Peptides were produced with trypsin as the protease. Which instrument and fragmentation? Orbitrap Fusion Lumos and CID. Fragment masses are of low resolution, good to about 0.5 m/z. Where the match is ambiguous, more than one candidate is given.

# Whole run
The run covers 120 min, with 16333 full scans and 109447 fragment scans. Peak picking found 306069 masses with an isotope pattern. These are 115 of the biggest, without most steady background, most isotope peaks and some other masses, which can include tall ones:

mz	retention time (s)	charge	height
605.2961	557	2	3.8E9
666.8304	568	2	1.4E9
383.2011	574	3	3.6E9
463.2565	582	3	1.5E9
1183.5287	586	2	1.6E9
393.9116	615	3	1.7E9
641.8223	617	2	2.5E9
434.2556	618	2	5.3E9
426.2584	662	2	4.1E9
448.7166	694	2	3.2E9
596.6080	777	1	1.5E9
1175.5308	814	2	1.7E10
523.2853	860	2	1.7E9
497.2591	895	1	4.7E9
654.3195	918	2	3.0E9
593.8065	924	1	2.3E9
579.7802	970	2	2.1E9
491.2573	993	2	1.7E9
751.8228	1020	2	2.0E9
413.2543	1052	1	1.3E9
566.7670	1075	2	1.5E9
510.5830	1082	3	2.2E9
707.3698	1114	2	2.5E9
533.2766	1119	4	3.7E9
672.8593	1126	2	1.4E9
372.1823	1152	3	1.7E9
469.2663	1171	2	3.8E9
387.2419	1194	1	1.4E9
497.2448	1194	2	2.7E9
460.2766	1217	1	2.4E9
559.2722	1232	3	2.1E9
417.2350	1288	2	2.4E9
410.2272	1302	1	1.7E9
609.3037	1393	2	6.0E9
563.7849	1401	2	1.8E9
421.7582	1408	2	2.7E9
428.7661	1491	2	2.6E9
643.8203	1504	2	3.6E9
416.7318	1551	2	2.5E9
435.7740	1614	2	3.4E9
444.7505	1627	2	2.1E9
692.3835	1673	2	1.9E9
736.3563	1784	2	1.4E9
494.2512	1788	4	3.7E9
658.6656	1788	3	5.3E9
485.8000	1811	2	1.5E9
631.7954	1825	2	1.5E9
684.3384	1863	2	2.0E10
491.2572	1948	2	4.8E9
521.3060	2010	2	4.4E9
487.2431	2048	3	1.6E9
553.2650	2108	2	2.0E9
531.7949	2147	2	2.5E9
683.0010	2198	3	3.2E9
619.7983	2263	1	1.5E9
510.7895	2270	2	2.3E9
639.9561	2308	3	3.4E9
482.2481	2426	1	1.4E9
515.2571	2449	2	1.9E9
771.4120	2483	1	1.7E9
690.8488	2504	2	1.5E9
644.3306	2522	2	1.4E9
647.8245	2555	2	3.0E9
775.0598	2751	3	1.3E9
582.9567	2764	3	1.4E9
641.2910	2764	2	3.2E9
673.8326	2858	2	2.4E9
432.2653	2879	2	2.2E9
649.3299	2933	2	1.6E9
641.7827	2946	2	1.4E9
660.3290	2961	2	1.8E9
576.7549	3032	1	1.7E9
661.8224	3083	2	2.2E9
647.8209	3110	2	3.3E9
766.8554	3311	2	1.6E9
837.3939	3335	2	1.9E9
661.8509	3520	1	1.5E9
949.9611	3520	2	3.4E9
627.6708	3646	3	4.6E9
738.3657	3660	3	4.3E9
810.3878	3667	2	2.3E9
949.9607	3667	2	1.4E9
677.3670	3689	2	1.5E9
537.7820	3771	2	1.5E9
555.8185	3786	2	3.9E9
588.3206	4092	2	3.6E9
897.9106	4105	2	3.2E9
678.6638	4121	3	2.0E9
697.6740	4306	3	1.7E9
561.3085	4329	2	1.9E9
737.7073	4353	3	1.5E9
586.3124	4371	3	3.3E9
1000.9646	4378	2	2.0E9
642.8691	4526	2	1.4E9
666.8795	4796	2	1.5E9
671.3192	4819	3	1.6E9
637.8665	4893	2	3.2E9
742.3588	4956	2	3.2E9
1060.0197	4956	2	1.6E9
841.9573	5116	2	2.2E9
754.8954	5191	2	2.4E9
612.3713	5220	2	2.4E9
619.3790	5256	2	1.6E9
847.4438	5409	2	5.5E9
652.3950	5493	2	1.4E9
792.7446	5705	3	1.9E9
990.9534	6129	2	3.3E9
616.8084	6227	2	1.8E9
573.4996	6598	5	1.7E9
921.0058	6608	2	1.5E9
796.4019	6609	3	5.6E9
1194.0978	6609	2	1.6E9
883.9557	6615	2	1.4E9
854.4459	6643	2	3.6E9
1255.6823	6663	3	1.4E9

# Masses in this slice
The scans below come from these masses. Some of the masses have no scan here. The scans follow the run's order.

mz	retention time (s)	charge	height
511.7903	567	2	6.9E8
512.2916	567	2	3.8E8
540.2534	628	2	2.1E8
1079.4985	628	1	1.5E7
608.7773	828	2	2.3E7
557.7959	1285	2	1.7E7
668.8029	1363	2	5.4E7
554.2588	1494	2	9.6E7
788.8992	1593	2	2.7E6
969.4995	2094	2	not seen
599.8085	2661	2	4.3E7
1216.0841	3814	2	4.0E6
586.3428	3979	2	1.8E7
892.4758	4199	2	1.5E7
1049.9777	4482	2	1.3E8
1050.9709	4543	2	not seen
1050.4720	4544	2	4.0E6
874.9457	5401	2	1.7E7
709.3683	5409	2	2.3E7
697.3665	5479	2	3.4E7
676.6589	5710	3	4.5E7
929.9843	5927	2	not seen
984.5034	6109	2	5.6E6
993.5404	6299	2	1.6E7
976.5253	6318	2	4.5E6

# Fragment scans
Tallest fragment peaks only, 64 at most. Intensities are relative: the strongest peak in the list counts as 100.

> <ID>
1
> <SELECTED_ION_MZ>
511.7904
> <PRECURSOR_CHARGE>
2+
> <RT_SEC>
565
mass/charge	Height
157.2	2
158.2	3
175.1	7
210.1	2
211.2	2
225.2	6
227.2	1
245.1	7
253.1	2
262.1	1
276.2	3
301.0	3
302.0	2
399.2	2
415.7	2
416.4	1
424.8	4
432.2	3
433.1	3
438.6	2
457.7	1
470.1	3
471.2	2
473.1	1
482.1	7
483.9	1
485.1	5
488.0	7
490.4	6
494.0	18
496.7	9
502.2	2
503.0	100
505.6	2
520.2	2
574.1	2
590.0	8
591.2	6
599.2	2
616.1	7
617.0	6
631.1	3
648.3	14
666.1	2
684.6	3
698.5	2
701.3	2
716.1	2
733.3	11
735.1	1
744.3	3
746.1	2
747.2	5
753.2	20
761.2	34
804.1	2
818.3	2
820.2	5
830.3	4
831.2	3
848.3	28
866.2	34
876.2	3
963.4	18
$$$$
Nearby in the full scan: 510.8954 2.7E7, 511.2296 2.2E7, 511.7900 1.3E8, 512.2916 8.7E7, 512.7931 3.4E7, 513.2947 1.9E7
Candidate: RLYSAGISR - confident
Explained peaks: b7 at 761.2; y8 at 866.2; b8 at 848.3; y7 at 753.2; b6 at 648.3; a7 at 733.3; y6 at 590.0; y1 at 175.1; y5-H2O at 485.1; b8-H2O at 830.3; b7-NH3 at 744.3; b3 at 433.1; y4 at 432.2; b6-NH3 at 631.1; b4 at 520.2; b5-NH3 at 574.1; b4-H2O at 502.2; b2-NH3 at 253.1

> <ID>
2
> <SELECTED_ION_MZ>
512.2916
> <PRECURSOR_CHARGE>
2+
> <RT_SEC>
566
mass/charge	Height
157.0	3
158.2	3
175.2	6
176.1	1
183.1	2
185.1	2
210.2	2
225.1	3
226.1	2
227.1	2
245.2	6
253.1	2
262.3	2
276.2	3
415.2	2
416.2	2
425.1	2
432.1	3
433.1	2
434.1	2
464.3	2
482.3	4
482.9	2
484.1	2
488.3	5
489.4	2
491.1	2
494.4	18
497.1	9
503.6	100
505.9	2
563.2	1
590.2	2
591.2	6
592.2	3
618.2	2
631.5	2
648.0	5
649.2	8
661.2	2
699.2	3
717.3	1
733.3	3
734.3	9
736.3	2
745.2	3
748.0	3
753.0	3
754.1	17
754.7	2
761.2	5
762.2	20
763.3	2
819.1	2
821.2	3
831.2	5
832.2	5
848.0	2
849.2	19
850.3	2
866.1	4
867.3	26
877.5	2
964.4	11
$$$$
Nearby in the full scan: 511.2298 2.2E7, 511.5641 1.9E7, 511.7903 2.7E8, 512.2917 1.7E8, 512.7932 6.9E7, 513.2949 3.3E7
Candidate: RLYSAGISR at M+1 - confident
Explained peaks: y8-NH3 at 849.2; y1 at 175.2; b5 at 591.2; b8-NH3 at 831.2; b7 at 761.2; y1-H2O at 157.0; a7 at 733.3; y4 at 432.1; b5 isotope at 592.2; y6 at 590.2; y8-NH3 isotope at 850.3; b3-NH3 at 416.2

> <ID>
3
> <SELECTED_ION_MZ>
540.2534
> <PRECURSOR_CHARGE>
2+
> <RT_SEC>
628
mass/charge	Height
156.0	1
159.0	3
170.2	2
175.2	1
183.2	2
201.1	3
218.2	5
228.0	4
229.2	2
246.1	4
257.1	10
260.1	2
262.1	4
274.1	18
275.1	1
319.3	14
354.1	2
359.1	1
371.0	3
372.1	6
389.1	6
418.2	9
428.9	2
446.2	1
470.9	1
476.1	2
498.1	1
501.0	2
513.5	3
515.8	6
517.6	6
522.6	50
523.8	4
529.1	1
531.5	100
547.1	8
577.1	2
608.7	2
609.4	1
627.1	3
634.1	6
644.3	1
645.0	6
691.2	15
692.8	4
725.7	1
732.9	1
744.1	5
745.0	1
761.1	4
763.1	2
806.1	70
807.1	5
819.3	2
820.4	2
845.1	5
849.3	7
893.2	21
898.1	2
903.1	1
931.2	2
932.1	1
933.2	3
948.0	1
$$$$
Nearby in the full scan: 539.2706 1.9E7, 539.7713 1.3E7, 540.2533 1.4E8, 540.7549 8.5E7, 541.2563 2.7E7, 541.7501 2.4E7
Candidate: WSDGSEVTAK - confident
Explained peaks: parent-H2O++ at 531.5; y8 at 806.1; y9 at 893.2; b2 or y5++ at 274.1; y7 at 691.2; y3 at 319.3; b2-NH3 at 257.1; y4 at 418.2; y5 at 547.1; b3 at 389.1; y2 at 218.2; y8 isotope at 807.1; b7 at 761.1; a2 at 246.1; y2-NH3 at 201.1; b3-H2O at 371.0; b9 at 933.2

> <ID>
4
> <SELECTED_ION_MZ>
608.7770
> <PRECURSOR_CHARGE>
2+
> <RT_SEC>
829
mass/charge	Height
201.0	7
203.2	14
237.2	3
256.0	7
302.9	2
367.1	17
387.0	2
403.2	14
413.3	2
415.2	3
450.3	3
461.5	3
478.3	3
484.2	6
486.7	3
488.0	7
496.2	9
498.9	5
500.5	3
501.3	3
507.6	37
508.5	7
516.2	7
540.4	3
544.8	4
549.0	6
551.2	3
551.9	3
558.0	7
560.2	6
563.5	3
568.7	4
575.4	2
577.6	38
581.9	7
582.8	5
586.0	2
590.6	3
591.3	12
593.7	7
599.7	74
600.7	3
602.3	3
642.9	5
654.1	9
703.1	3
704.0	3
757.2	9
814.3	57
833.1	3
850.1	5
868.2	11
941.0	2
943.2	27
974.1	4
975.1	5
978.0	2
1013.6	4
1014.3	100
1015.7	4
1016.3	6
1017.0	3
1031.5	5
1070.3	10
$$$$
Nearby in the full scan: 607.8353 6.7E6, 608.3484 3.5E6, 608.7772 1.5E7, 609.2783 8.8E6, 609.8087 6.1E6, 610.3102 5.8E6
Candidate: TTAEGNFEGYK - confident
Explained peaks: y9 at 1014.3; parent-H2O++ at 599.7; y7 at 814.3; y9++ at 507.6; y8 at 943.2; y3 at 367.1; b2 at 203.2; b4 at 403.2; b10 at 1070.3; y4 at 496.2; y6 at 757.2; b3-H2O at 256.0

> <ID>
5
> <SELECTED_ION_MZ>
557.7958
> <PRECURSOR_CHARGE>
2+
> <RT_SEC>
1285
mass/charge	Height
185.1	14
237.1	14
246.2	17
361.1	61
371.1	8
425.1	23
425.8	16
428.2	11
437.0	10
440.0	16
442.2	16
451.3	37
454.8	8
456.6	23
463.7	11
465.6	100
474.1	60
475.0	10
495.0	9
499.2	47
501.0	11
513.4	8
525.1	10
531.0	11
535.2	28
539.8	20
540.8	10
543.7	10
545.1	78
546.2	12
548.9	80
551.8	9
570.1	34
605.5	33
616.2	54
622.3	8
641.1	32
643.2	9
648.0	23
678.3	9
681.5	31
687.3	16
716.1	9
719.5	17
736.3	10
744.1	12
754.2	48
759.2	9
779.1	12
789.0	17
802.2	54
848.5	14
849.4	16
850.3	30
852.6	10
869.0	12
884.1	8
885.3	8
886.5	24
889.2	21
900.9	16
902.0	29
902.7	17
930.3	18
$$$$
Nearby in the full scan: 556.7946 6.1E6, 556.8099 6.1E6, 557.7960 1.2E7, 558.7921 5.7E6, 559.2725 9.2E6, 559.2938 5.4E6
Candidate: ALQDAAAIDAR - confident
Explained peaks: y9++ at 465.6; parent-H2O++ at 548.9; y5 at 545.1; y3 at 361.1; y4 at 474.1; y6 at 616.2; y8 at 802.2; b8 at 754.2; b5 at 499.2; b6 at 570.1; b7 at 641.1; y9 at 930.3; y2 at 246.2; y7 at 687.3; b2 at 185.1; y5 isotope at 546.2; b4 at 428.2; y4 isotope at 475.0; b8-H2O at 736.3

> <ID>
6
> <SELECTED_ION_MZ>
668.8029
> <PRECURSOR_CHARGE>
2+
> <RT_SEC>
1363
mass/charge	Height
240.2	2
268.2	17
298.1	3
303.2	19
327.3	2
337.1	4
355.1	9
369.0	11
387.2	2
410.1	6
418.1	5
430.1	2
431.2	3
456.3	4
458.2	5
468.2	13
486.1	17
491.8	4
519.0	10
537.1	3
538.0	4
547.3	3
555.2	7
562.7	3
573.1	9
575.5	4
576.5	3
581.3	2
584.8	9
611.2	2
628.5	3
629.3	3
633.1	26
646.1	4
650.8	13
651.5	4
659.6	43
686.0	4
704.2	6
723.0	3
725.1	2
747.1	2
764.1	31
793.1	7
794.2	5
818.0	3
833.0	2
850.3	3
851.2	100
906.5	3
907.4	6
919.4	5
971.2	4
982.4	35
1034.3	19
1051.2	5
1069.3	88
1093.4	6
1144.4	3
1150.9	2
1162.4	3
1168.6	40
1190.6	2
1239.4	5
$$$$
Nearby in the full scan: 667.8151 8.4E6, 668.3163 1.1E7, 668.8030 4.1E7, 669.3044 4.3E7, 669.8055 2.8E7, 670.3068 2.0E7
Candidate: PAVSMTMNSDGAR - confident
Explained peaks: y8 at 851.2; y10 at 1069.3; parent-H2O++ at 659.6; y11 at 1168.6; y9 at 982.4; b10 at 1034.3; y3 at 303.2; b3 at 268.2; b5 at 486.1; b5-H2O at 468.2; y11++ at 584.8; b4 at 355.1; y12 at 1239.4; a5 at 458.2; b9 at 919.4; y4 at 418.1; b4-H2O at 337.1; y9++ at 491.8; b12 at 1162.4; b12-H2O at 1144.4; a3 at 240.2

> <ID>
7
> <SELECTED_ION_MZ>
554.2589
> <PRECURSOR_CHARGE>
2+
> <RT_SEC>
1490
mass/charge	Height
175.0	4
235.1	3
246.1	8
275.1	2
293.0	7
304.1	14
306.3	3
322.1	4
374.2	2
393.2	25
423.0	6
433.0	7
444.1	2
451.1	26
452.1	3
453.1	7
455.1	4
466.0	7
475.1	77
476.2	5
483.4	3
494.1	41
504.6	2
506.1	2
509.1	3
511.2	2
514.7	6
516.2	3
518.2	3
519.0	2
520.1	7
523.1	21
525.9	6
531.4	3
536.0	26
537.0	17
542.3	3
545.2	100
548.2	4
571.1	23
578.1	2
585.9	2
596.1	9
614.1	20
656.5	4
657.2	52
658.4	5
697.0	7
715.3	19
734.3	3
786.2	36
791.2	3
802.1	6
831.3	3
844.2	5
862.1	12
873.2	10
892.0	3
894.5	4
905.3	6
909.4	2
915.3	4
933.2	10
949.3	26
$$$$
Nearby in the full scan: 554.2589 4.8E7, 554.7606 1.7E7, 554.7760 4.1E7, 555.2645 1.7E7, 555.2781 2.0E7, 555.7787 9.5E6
Candidate: GTYEYTFAR - confident
Explained peaks: parent-H2O++ at 545.2; y7++ at 475.1; y5 at 657.2; y4 at 494.1; y6 at 786.2; y7 at 949.3; b4 at 451.1; y3 at 393.2; b5 at 614.1; b6 at 715.3; b3-H2O at 304.1; b7 at 862.1; b8 at 933.2; b5-H2O at 596.1; y2 at 246.1; b4-H2O at 433.0; a4 at 423.0; a8 at 905.3; b7-H2O at 844.2; y1 at 175.0; b3 at 322.1; b8-H2O at 915.3; b4 isotope at 452.1

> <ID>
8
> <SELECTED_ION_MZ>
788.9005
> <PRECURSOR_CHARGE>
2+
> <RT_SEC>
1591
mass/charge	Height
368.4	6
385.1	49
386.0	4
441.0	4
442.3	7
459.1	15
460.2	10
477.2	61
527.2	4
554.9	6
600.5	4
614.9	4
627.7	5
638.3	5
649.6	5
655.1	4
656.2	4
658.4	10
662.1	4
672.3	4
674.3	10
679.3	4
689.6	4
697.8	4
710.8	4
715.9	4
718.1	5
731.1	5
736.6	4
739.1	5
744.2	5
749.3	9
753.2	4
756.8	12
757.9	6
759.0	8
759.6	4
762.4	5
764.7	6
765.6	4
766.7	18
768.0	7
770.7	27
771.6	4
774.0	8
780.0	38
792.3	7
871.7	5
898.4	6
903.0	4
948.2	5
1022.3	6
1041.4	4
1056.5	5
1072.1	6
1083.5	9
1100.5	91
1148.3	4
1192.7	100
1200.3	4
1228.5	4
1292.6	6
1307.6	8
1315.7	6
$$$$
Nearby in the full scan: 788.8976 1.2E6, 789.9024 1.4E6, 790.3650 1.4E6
Candidate: RIDGITELSDQSSR - confident
Explained peaks: y11 at 1192.7; b10 at 1100.5; y4 at 477.2; b3 at 385.1; parent-H2O++ at 780.0; b12++ at 658.4; b10-NH3 at 1083.5; y12 at 1307.6; y7 at 792.3; b8 at 898.4; b12 at 1315.7; b6-H2O at 638.3; y6 at 679.3; b11 at 1228.5; b3 isotope at 386.0; y13++ at 710.8

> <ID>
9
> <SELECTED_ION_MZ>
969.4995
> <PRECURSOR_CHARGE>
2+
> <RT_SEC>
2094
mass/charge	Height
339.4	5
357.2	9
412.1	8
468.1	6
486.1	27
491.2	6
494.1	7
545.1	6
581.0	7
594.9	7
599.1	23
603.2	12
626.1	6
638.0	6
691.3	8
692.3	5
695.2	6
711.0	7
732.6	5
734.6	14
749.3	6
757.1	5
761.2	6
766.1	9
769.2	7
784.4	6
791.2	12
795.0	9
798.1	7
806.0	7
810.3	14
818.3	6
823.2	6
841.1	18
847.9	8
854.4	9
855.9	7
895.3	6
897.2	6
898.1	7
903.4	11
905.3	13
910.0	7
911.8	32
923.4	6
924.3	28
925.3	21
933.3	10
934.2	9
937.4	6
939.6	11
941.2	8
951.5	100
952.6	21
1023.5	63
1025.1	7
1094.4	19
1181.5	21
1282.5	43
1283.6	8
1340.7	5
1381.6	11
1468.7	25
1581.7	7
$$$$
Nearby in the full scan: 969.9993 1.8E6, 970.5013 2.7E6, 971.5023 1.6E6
Candidate: DQIISVTSAPQSGYSTRK - confident
Explained peaks: y9 at 1023.5; y12 at 1282.5; y17++ at 911.8; y14 at 1468.7; y11 at 1181.5; y10 at 1094.4; y13 at 1381.6; b3 at 357.2; y16++ at 847.9; y12 isotope at 1283.6; y13++ at 691.3; y15 at 1581.7; y4 at 491.2

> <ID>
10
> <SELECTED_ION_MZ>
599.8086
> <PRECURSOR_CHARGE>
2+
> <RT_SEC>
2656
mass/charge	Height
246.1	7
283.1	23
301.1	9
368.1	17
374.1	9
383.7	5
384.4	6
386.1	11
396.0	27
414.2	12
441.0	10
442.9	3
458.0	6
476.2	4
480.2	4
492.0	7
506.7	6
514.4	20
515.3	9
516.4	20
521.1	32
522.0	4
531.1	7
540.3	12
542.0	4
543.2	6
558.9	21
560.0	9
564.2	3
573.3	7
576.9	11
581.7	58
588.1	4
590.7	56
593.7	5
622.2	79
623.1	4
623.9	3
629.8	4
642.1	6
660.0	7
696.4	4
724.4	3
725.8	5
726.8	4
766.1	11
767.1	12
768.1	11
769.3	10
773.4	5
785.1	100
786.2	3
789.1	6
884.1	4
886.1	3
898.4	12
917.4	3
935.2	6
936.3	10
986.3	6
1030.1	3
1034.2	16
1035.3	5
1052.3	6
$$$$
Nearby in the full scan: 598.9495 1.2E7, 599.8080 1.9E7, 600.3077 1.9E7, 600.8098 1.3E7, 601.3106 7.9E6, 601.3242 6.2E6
Candidate: EGNLYTFQVK - confident
Explained peaks: y6 at 785.1; y5 at 622.2; parent-H2O++ at 590.7; y4 at 521.1; b4-H2O at 396.0; b3-H2O at 283.1; b9-H2O at 1034.2; y7 at 898.4; b4 at 414.2; a4 at 386.1; b5 at 576.9; b8-NH3 at 936.3; b3 at 301.1; y3 at 374.1; y2 at 246.1; b6-H2O at 660.0; b8-H2O at 935.2; y8++ at 506.7; y4 isotope at 522.0; y5 isotope at 623.1; y6 isotope at 786.2

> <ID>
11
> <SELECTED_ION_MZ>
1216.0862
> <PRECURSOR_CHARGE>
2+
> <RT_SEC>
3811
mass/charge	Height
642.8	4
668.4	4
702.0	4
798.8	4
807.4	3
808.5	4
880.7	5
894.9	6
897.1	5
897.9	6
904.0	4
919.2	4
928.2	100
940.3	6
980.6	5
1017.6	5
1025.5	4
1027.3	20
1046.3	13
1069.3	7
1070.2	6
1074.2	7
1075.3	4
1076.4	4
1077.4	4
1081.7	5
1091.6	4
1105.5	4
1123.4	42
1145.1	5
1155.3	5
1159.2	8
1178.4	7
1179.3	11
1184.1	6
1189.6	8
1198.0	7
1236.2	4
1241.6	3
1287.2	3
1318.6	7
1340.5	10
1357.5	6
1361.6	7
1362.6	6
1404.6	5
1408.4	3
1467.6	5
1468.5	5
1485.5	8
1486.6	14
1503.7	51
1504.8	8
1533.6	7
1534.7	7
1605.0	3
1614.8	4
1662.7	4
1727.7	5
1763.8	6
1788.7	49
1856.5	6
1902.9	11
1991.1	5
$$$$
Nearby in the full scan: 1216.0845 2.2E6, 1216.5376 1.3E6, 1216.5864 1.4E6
Candidate: NAPVFNPSTYQGQVPENEVNAR - confident
Explained peaks: y8 or b9 at 928.2; y13 at 1503.7; y16 at 1788.7; y20++ at 1123.4; y9 at 1027.3; b14-NH3 or y13-NH3 at 1486.6; y17 at 1902.9; y12 at 1340.5; y13 isotope at 1504.8; b14-H2O or y13-H2O at 1485.5; y16++ at 894.9; b13 at 1404.6; y10 at 1155.3; b10 at 1091.6; y18++ at 1025.5

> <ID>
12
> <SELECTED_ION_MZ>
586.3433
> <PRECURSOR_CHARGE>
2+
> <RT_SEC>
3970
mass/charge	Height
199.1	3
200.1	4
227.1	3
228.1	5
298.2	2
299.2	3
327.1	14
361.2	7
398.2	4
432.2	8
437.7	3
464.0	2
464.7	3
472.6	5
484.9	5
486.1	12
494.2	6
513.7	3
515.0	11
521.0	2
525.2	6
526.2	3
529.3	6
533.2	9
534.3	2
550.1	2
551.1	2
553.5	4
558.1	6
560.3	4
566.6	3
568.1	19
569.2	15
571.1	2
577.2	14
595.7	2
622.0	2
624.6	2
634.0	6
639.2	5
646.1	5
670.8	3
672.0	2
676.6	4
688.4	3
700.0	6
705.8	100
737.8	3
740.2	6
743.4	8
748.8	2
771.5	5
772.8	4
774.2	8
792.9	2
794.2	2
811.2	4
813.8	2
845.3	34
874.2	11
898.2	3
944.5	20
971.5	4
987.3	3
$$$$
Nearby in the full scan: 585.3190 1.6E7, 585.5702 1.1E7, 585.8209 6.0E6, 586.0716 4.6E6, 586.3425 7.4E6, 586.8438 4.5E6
Candidate: NLVAQLTASVR - confident
Explained peaks: y8 at 845.3; y9 at 944.5; b3 at 327.1; parent-H2O++ at 577.2; y5 at 533.2; y4 at 432.2; y7 at 774.2; y3 at 361.2; b7 at 740.2; y6 at 646.1; b6 at 639.2; b2 at 228.1; a2 at 200.1; b4 at 398.2; b9 at 898.2; a3 at 299.2; y5 isotope at 534.3

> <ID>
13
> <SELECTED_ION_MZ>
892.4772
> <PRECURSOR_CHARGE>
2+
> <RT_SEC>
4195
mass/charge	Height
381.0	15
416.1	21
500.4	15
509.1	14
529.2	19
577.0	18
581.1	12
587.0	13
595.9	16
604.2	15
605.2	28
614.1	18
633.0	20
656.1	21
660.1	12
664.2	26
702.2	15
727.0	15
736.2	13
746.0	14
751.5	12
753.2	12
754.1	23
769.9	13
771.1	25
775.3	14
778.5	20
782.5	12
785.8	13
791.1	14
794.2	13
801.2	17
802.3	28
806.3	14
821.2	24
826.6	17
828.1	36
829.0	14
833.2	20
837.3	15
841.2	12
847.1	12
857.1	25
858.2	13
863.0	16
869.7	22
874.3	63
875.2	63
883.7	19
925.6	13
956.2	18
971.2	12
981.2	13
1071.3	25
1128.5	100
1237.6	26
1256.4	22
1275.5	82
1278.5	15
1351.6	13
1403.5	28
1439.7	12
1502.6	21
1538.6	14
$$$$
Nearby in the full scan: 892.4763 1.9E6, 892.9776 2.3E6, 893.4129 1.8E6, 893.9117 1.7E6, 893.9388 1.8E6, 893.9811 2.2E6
Candidate: PAIVQFGDNANQIAVAR - confident
Explained peaks: y11 at 1128.5; y12 at 1275.5; b8 at 828.1; y13 at 1403.5; y7 at 771.1; y10 at 1071.3; y7-NH3 at 754.1; b6 at 656.1; y14 at 1502.6; y4 at 416.1; y5 at 529.2; y9 at 956.2; b4 at 381.0; y13++ at 702.2; b5 at 509.1; b8 isotope at 829.0; b15 at 1538.6; b14 at 1439.7; y7-H2O at 753.2

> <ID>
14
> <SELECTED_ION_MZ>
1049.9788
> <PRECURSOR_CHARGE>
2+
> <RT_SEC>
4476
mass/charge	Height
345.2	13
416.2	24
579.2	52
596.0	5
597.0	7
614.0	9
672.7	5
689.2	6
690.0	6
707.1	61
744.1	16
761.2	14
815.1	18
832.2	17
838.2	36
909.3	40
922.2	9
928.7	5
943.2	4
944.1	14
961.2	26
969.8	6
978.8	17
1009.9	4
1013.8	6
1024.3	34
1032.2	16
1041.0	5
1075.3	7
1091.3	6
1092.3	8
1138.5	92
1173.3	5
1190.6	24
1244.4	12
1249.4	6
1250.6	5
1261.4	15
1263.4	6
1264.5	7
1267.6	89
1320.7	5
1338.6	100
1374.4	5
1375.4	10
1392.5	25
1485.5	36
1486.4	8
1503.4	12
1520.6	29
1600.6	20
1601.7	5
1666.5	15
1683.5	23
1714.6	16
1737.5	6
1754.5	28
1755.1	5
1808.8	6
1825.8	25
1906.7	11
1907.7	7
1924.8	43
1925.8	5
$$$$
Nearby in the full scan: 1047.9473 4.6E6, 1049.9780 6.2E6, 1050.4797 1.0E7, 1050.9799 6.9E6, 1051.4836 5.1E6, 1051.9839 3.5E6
Candidate: AALENDFAENDAMQYAAVR - confident
Explained peaks: y12 at 1338.6; y10 at 1138.5; y11 at 1267.6; y6 at 707.1; y5 at 579.2; b18 at 1924.8; y8 at 909.3; y13 at 1485.5; y7 at 838.2; y9 at 1024.3; b14 at 1520.6; b16 at 1754.5; b9 at 961.2; b17 or y16-H2O at 1825.8; b13 at 1392.5; b11 at 1190.6; y4 at 416.2; b15 at 1683.5; y14 at 1600.6; b8-NH3 at 815.1; b8 at 832.2; y17++ at 978.8; y15 at 1714.6; b7-NH3 at 744.1; b12 at 1261.4; b15-NH3 at 1666.5; b9-NH3 at 944.1; b7 at 761.2; y3 at 345.2; b14-NH3 at 1503.4; b12-NH3 at 1244.4; b18-H2O at 1906.7; b13-NH3 at 1375.4; b6 at 614.0; y16++ at 922.2; y13 isotope at 1486.4; b6-NH3 at 597.0; b10 at 1075.3; b16-NH3 at 1737.5; b17-NH3 at 1808.8; y11-H2O at 1249.4; y6-H2O at 689.2; y17-H2O++ at 969.8; b18 isotope at 1925.8; y12-H2O at 1320.7; b6-H2O at 596.0; parent-H2O++ at 1041.0; b13-H2O at 1374.4; b11-NH3 at 1173.3; y14 isotope at 1601.7; b9-H2O at 943.2

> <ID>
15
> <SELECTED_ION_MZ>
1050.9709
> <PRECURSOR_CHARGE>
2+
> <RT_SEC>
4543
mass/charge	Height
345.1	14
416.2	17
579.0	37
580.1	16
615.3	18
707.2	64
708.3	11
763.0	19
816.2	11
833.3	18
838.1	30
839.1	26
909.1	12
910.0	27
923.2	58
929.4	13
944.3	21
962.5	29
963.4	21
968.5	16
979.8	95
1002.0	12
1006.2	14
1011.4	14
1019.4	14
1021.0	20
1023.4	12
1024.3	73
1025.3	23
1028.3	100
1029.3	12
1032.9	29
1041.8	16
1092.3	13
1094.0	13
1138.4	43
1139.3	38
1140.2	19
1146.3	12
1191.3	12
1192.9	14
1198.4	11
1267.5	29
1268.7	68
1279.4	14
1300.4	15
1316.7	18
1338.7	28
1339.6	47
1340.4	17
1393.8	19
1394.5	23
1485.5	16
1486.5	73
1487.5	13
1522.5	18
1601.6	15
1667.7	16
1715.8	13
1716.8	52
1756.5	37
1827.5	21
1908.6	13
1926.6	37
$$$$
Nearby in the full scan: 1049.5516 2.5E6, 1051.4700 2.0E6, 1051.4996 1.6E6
Candidate: AALEN[Deamidated]DFAENDAMQYAAVR at M+1 - probable
Explained peaks: y17++ at 979.8; y9 at 1024.3; y6 at 707.2; y16++ at 923.2; y10 at 1138.4; y10 isotope at 1139.3; y5 at 579.0; y7 at 838.1; b9 at 962.5; y11 at 1267.5; y12 at 1338.7; y9 isotope at 1025.3; y16-NH3 at 1827.5; b9 isotope at 963.4; b9-H2O at 944.3; b8 at 833.3; b6 at 615.3; y4 at 416.2; y13 at 1485.5; y5 isotope at 580.1; y3 at 345.1; b18-NH3 at 1908.6; y8 at 909.1; b11 at 1191.3; y6 isotope at 708.3; b8-NH3 at 816.2

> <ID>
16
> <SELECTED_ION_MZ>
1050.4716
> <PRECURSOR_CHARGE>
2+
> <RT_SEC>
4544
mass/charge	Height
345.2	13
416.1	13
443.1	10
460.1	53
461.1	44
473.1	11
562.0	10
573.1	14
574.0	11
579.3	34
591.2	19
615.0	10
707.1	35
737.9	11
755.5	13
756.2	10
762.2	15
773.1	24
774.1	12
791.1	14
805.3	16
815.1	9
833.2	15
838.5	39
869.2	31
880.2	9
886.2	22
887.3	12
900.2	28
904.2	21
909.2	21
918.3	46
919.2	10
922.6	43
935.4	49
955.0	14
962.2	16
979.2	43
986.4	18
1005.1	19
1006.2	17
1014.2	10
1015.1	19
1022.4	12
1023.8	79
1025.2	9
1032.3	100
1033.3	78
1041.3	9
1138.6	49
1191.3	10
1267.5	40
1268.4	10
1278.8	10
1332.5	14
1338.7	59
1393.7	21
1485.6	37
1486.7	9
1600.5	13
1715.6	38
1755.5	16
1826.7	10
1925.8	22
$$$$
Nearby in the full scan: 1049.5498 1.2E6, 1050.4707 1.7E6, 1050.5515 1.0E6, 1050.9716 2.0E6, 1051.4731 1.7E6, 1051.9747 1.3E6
Relative to scan 14, this peptide measures about 0.99 Da heavier. Recurring here: that scan's y8, y10, y11, y12, y13, y14, y16++ and y17++.
Candidate: AALEN[Deamidated]DFAENDAMQYAAVR - probable
Explained peaks: y12 at 1338.7; y10 at 1138.6; y16++ at 922.6; y17++ at 979.2; y11 at 1267.5; y7 at 838.5; y15 at 1715.6; y13 at 1485.6; y6 at 707.1; y5 at 579.3; b18 at 1925.8; y8 at 909.2; b13 at 1393.7; y18++ at 1015.1; b9 at 962.2; a8 at 805.3; b16 at 1755.5; b8 at 833.2; b7 at 762.2; y3 at 345.2; y14 at 1600.5; y4 at 416.1; b11 at 1191.3; b6 at 615.0; b17 at 1826.7; y11 isotope at 1268.4; b8-H2O at 815.1; parent-H2O++ at 1041.3; y13 isotope at 1486.7

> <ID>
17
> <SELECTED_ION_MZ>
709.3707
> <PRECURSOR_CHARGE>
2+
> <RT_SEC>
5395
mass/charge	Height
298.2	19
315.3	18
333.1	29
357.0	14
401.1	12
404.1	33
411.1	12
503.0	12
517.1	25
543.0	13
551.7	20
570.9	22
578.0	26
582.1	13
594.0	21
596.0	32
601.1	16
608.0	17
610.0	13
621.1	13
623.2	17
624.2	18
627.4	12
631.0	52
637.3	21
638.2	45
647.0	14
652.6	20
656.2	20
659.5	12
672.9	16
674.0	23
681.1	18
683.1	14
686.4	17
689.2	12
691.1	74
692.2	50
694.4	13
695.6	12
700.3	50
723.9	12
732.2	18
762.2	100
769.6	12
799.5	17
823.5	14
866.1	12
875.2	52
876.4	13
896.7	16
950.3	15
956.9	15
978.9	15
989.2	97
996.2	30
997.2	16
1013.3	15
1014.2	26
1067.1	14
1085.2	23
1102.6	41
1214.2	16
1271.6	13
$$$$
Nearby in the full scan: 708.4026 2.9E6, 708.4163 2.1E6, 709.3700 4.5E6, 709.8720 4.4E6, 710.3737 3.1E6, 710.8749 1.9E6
Candidate: ESVINLMNIAEGK - confident
Explained peaks: y7 at 762.2; y9 at 989.2; y6 at 631.0; y8 at 875.2; parent-H2O++ at 700.3; b6-H2O at 638.2; y10 at 1102.6; y4 at 404.1; b9-H2O at 996.2; y3 at 333.1; b9 at 1014.2; y5 at 517.1; b10 at 1085.2; b6 at 656.2; y10++ at 551.7; b11 at 1214.2; y11++ at 601.1; b9-H2O isotope at 997.2; b5 at 543.0; y8 isotope at 876.4; a4 at 401.1; b4-H2O at 411.1

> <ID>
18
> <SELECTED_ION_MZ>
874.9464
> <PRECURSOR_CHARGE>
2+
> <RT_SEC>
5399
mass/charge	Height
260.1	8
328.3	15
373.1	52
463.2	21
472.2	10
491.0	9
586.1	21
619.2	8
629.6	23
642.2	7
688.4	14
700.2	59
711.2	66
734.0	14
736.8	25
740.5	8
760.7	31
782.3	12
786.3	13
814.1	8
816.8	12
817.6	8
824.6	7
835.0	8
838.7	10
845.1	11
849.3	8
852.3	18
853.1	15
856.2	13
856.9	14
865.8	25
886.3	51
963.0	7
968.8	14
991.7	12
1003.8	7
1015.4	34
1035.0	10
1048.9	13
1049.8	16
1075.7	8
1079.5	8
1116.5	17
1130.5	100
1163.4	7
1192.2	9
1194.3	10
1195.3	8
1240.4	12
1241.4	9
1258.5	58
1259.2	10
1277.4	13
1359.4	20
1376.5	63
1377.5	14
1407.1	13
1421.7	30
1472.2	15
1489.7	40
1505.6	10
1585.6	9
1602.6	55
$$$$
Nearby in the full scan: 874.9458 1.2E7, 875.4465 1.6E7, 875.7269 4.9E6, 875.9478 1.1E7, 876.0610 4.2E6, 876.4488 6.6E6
Candidate: LDVYQDEWNNVIIK - confident
Explained peaks: y9 at 1130.5; y11++ at 711.2; b11 at 1376.5; y6 at 700.2; y10 at 1258.5; b13 at 1602.6; y3 at 373.1; y7 at 886.3; b12 at 1489.7; y8 at 1015.4; y12++ at 760.7; y11 at 1421.7; parent-H2O++ at 865.8; y10++ at 629.6; a4 at 463.2; y5 at 586.1; b11-NH3 at 1359.4; b3 at 328.3; b6 at 734.0; b11 isotope at 1377.5; b10 at 1277.4; y10-H2O at 1240.4; y4 at 472.2; y10-H2O isotope at 1241.4; b4 at 491.0; b13-NH3 at 1585.6; b5 at 619.2; y2 at 260.1; b9 at 1163.4

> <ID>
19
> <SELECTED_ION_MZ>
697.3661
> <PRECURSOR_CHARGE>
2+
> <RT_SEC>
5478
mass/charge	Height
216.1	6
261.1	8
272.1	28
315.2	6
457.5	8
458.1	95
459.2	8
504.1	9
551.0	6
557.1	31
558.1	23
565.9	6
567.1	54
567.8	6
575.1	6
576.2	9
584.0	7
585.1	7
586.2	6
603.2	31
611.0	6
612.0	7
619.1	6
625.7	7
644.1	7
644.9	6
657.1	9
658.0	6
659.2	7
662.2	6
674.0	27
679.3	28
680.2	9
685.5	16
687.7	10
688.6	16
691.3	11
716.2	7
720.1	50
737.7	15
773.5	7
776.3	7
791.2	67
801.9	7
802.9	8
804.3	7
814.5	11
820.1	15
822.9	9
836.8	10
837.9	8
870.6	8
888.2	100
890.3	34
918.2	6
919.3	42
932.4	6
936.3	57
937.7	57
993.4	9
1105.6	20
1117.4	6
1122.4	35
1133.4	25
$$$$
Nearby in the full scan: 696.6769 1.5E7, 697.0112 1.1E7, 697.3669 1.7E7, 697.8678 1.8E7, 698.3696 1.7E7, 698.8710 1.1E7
Candidate: LFNEVAYVWPR - confident
Explained peaks: y3 at 458.1; y6 at 791.2; b8 at 936.3; y9++ at 567.1; y5 at 720.1; b9 at 1122.4; y7 at 890.3; y4 at 557.1; b5 at 603.2; y2 at 272.1; b6 at 674.0; y9 at 1133.4; b7-NH3 at 820.1; b4 at 504.1; b6-NH3 at 657.1; y3 isotope at 459.2; b2 at 261.1; b8-H2O at 918.2; a5 at 575.1

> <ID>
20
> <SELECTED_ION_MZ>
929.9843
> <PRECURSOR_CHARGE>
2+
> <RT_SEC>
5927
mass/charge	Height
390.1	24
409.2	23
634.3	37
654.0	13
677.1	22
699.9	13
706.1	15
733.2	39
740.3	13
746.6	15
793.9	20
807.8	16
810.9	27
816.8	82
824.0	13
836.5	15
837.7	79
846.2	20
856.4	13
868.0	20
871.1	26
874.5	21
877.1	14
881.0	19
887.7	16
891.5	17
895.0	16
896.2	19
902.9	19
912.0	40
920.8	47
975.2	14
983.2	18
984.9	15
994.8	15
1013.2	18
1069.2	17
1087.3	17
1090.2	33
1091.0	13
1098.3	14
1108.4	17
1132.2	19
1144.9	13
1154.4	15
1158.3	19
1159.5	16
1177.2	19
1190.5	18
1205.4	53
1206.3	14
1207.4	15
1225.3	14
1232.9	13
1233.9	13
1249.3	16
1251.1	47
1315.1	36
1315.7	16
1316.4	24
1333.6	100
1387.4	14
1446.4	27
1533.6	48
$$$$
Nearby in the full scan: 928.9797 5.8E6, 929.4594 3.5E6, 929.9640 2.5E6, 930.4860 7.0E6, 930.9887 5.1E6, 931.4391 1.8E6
Candidate: LLVSIQDDEIVDEVSGK - confident
Explained peaks: y12 at 1333.6; y15++ at 816.8; y11 at 1205.4; y14 at 1533.6; parent-H2O++ at 920.8; y7 at 733.2; y6 at 634.3; y10 at 1090.2; y13 at 1446.4; y4 at 390.1; y8 at 846.2; b9 at 1013.2; b10-H2O at 1108.4; b11-H2O at 1207.4; y9 at 975.2; b11 at 1225.3; y11 isotope at 1206.3; b6 at 654.0

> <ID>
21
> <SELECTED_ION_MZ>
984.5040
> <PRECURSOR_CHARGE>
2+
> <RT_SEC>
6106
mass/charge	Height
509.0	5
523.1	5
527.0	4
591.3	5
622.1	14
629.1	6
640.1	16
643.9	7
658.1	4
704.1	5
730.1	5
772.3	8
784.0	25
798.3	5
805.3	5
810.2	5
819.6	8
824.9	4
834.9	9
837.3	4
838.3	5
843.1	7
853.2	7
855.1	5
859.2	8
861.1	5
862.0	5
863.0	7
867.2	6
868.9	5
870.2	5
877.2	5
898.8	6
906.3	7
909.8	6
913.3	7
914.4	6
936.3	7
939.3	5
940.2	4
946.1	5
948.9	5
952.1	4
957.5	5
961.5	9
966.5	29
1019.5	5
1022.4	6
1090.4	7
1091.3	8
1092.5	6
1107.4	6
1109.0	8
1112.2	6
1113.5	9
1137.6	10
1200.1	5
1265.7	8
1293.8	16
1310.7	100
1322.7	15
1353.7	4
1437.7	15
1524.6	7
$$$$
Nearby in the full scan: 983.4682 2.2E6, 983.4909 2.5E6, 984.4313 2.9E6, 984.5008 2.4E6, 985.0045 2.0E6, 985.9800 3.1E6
Candidate: VGNFIDGGADYSGTLQILK - probable
Explained peaks: y14 at 1437.7; y13 at 1322.7; y10 at 1137.6; b11-H2O at 1091.3; y8 at 859.2; y7 at 772.3; y12 at 1265.7

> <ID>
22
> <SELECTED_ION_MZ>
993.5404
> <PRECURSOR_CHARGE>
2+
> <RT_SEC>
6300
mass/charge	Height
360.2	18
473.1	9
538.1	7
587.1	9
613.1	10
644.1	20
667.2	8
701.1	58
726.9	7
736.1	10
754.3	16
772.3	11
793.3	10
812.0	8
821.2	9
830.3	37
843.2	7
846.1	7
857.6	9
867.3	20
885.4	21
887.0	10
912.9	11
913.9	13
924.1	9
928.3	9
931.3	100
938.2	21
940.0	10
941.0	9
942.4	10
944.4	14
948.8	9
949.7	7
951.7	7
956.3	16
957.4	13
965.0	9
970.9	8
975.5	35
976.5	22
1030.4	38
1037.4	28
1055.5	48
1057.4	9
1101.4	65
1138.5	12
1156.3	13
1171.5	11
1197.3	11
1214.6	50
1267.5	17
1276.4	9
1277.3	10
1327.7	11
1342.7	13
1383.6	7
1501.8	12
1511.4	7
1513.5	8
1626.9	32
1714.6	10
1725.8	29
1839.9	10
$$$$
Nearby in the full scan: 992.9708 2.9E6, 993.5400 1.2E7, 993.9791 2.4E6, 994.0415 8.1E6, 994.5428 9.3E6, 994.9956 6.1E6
Candidate: ELIESSIIAVTEGGNIVNK - confident
Explained peaks: y9 at 931.3; y11 at 1101.4; y7 at 701.1; y12 at 1214.6; b10 at 1055.5; y10 at 1030.4; y8 at 830.3; b16 at 1626.9; b17 at 1725.8; b10-H2O at 1037.4; b8 at 885.4; b8-H2O at 867.3; y6 at 644.1; y3 at 360.2; b12-H2O at 1267.5; b7-H2O at 754.3; b9 at 956.3; b11 at 1156.3; b13 at 1342.7; y15 at 1501.8; b11-H2O at 1138.5; b7 at 772.3; y13 at 1327.7; b18 at 1839.9; y5 at 587.1; y4 at 473.1; b15 at 1513.5

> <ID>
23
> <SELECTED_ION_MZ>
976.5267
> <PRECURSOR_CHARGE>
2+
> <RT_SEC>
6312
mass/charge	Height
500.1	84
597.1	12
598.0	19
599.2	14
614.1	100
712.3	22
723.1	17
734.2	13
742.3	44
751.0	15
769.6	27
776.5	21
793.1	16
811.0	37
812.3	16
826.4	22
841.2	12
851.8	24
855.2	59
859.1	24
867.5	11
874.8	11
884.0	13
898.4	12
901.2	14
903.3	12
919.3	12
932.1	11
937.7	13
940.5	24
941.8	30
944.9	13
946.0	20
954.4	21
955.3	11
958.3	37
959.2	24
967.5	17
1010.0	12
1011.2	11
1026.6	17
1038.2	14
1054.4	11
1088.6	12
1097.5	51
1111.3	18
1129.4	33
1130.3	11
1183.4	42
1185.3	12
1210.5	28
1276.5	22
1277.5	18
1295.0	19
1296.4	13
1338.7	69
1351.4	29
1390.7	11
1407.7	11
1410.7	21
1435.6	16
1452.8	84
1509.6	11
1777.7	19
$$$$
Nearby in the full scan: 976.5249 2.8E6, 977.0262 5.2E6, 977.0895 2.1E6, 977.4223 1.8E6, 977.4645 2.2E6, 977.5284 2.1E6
Candidate: TLEVVNLDNVLQNPEVR - confident
Explained peaks: y5 at 614.1; b13 at 1452.8; y4 at 500.1; b12 at 1338.7; y7 at 855.2; b10 at 1097.5; y6 at 742.3; y10 at 1183.4; b11 at 1210.5; y12 at 1410.7; y8 at 954.4; b16 at 1777.7; parent-H2O++ at 967.5; b13-NH3 at 1435.6; y11 at 1296.4; y5-NH3 at 597.1; y13 at 1509.6; y8 isotope at 955.3

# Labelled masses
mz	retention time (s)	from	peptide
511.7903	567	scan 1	RLYSAGISR
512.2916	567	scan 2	RLYSAGISR at M+1
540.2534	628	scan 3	WSDGSEVTAK
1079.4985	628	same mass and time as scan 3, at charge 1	WSDGSEVTAK
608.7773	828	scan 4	TTAEGNFEGYK
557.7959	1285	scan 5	ALQDAAAIDAR
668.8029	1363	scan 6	PAVSMTMNSDGAR
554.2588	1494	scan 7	GTYEYTFAR
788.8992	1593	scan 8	RIDGITELSDQSSR
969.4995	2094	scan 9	DQIISVTSAPQSGYSTRK
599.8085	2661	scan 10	EGNLYTFQVK
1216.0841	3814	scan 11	NAPVFNPSTYQGQVPENEVNAR
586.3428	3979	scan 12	NLVAQLTASVR
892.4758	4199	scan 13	PAIVQFGDNANQIAVAR
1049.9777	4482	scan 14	AALENDFAENDAMQYAAVR
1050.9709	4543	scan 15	AALEN[Deamidated]DFAENDAMQYAAVR at M+1
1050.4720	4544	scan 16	AALEN[Deamidated]DFAENDAMQYAAVR
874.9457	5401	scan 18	LDVYQDEWNNVIIK
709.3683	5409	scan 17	ESVINLMNIAEGK
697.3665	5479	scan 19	LFNEVAYVWPR
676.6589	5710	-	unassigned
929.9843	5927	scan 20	LLVSIQDDEIVDEVSGK
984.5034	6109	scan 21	VGNFIDGGADYSGTLQILK
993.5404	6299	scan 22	ELIESSIIAVTEGGNIVNK
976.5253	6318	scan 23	TLEVVNLDNVLQNPEVR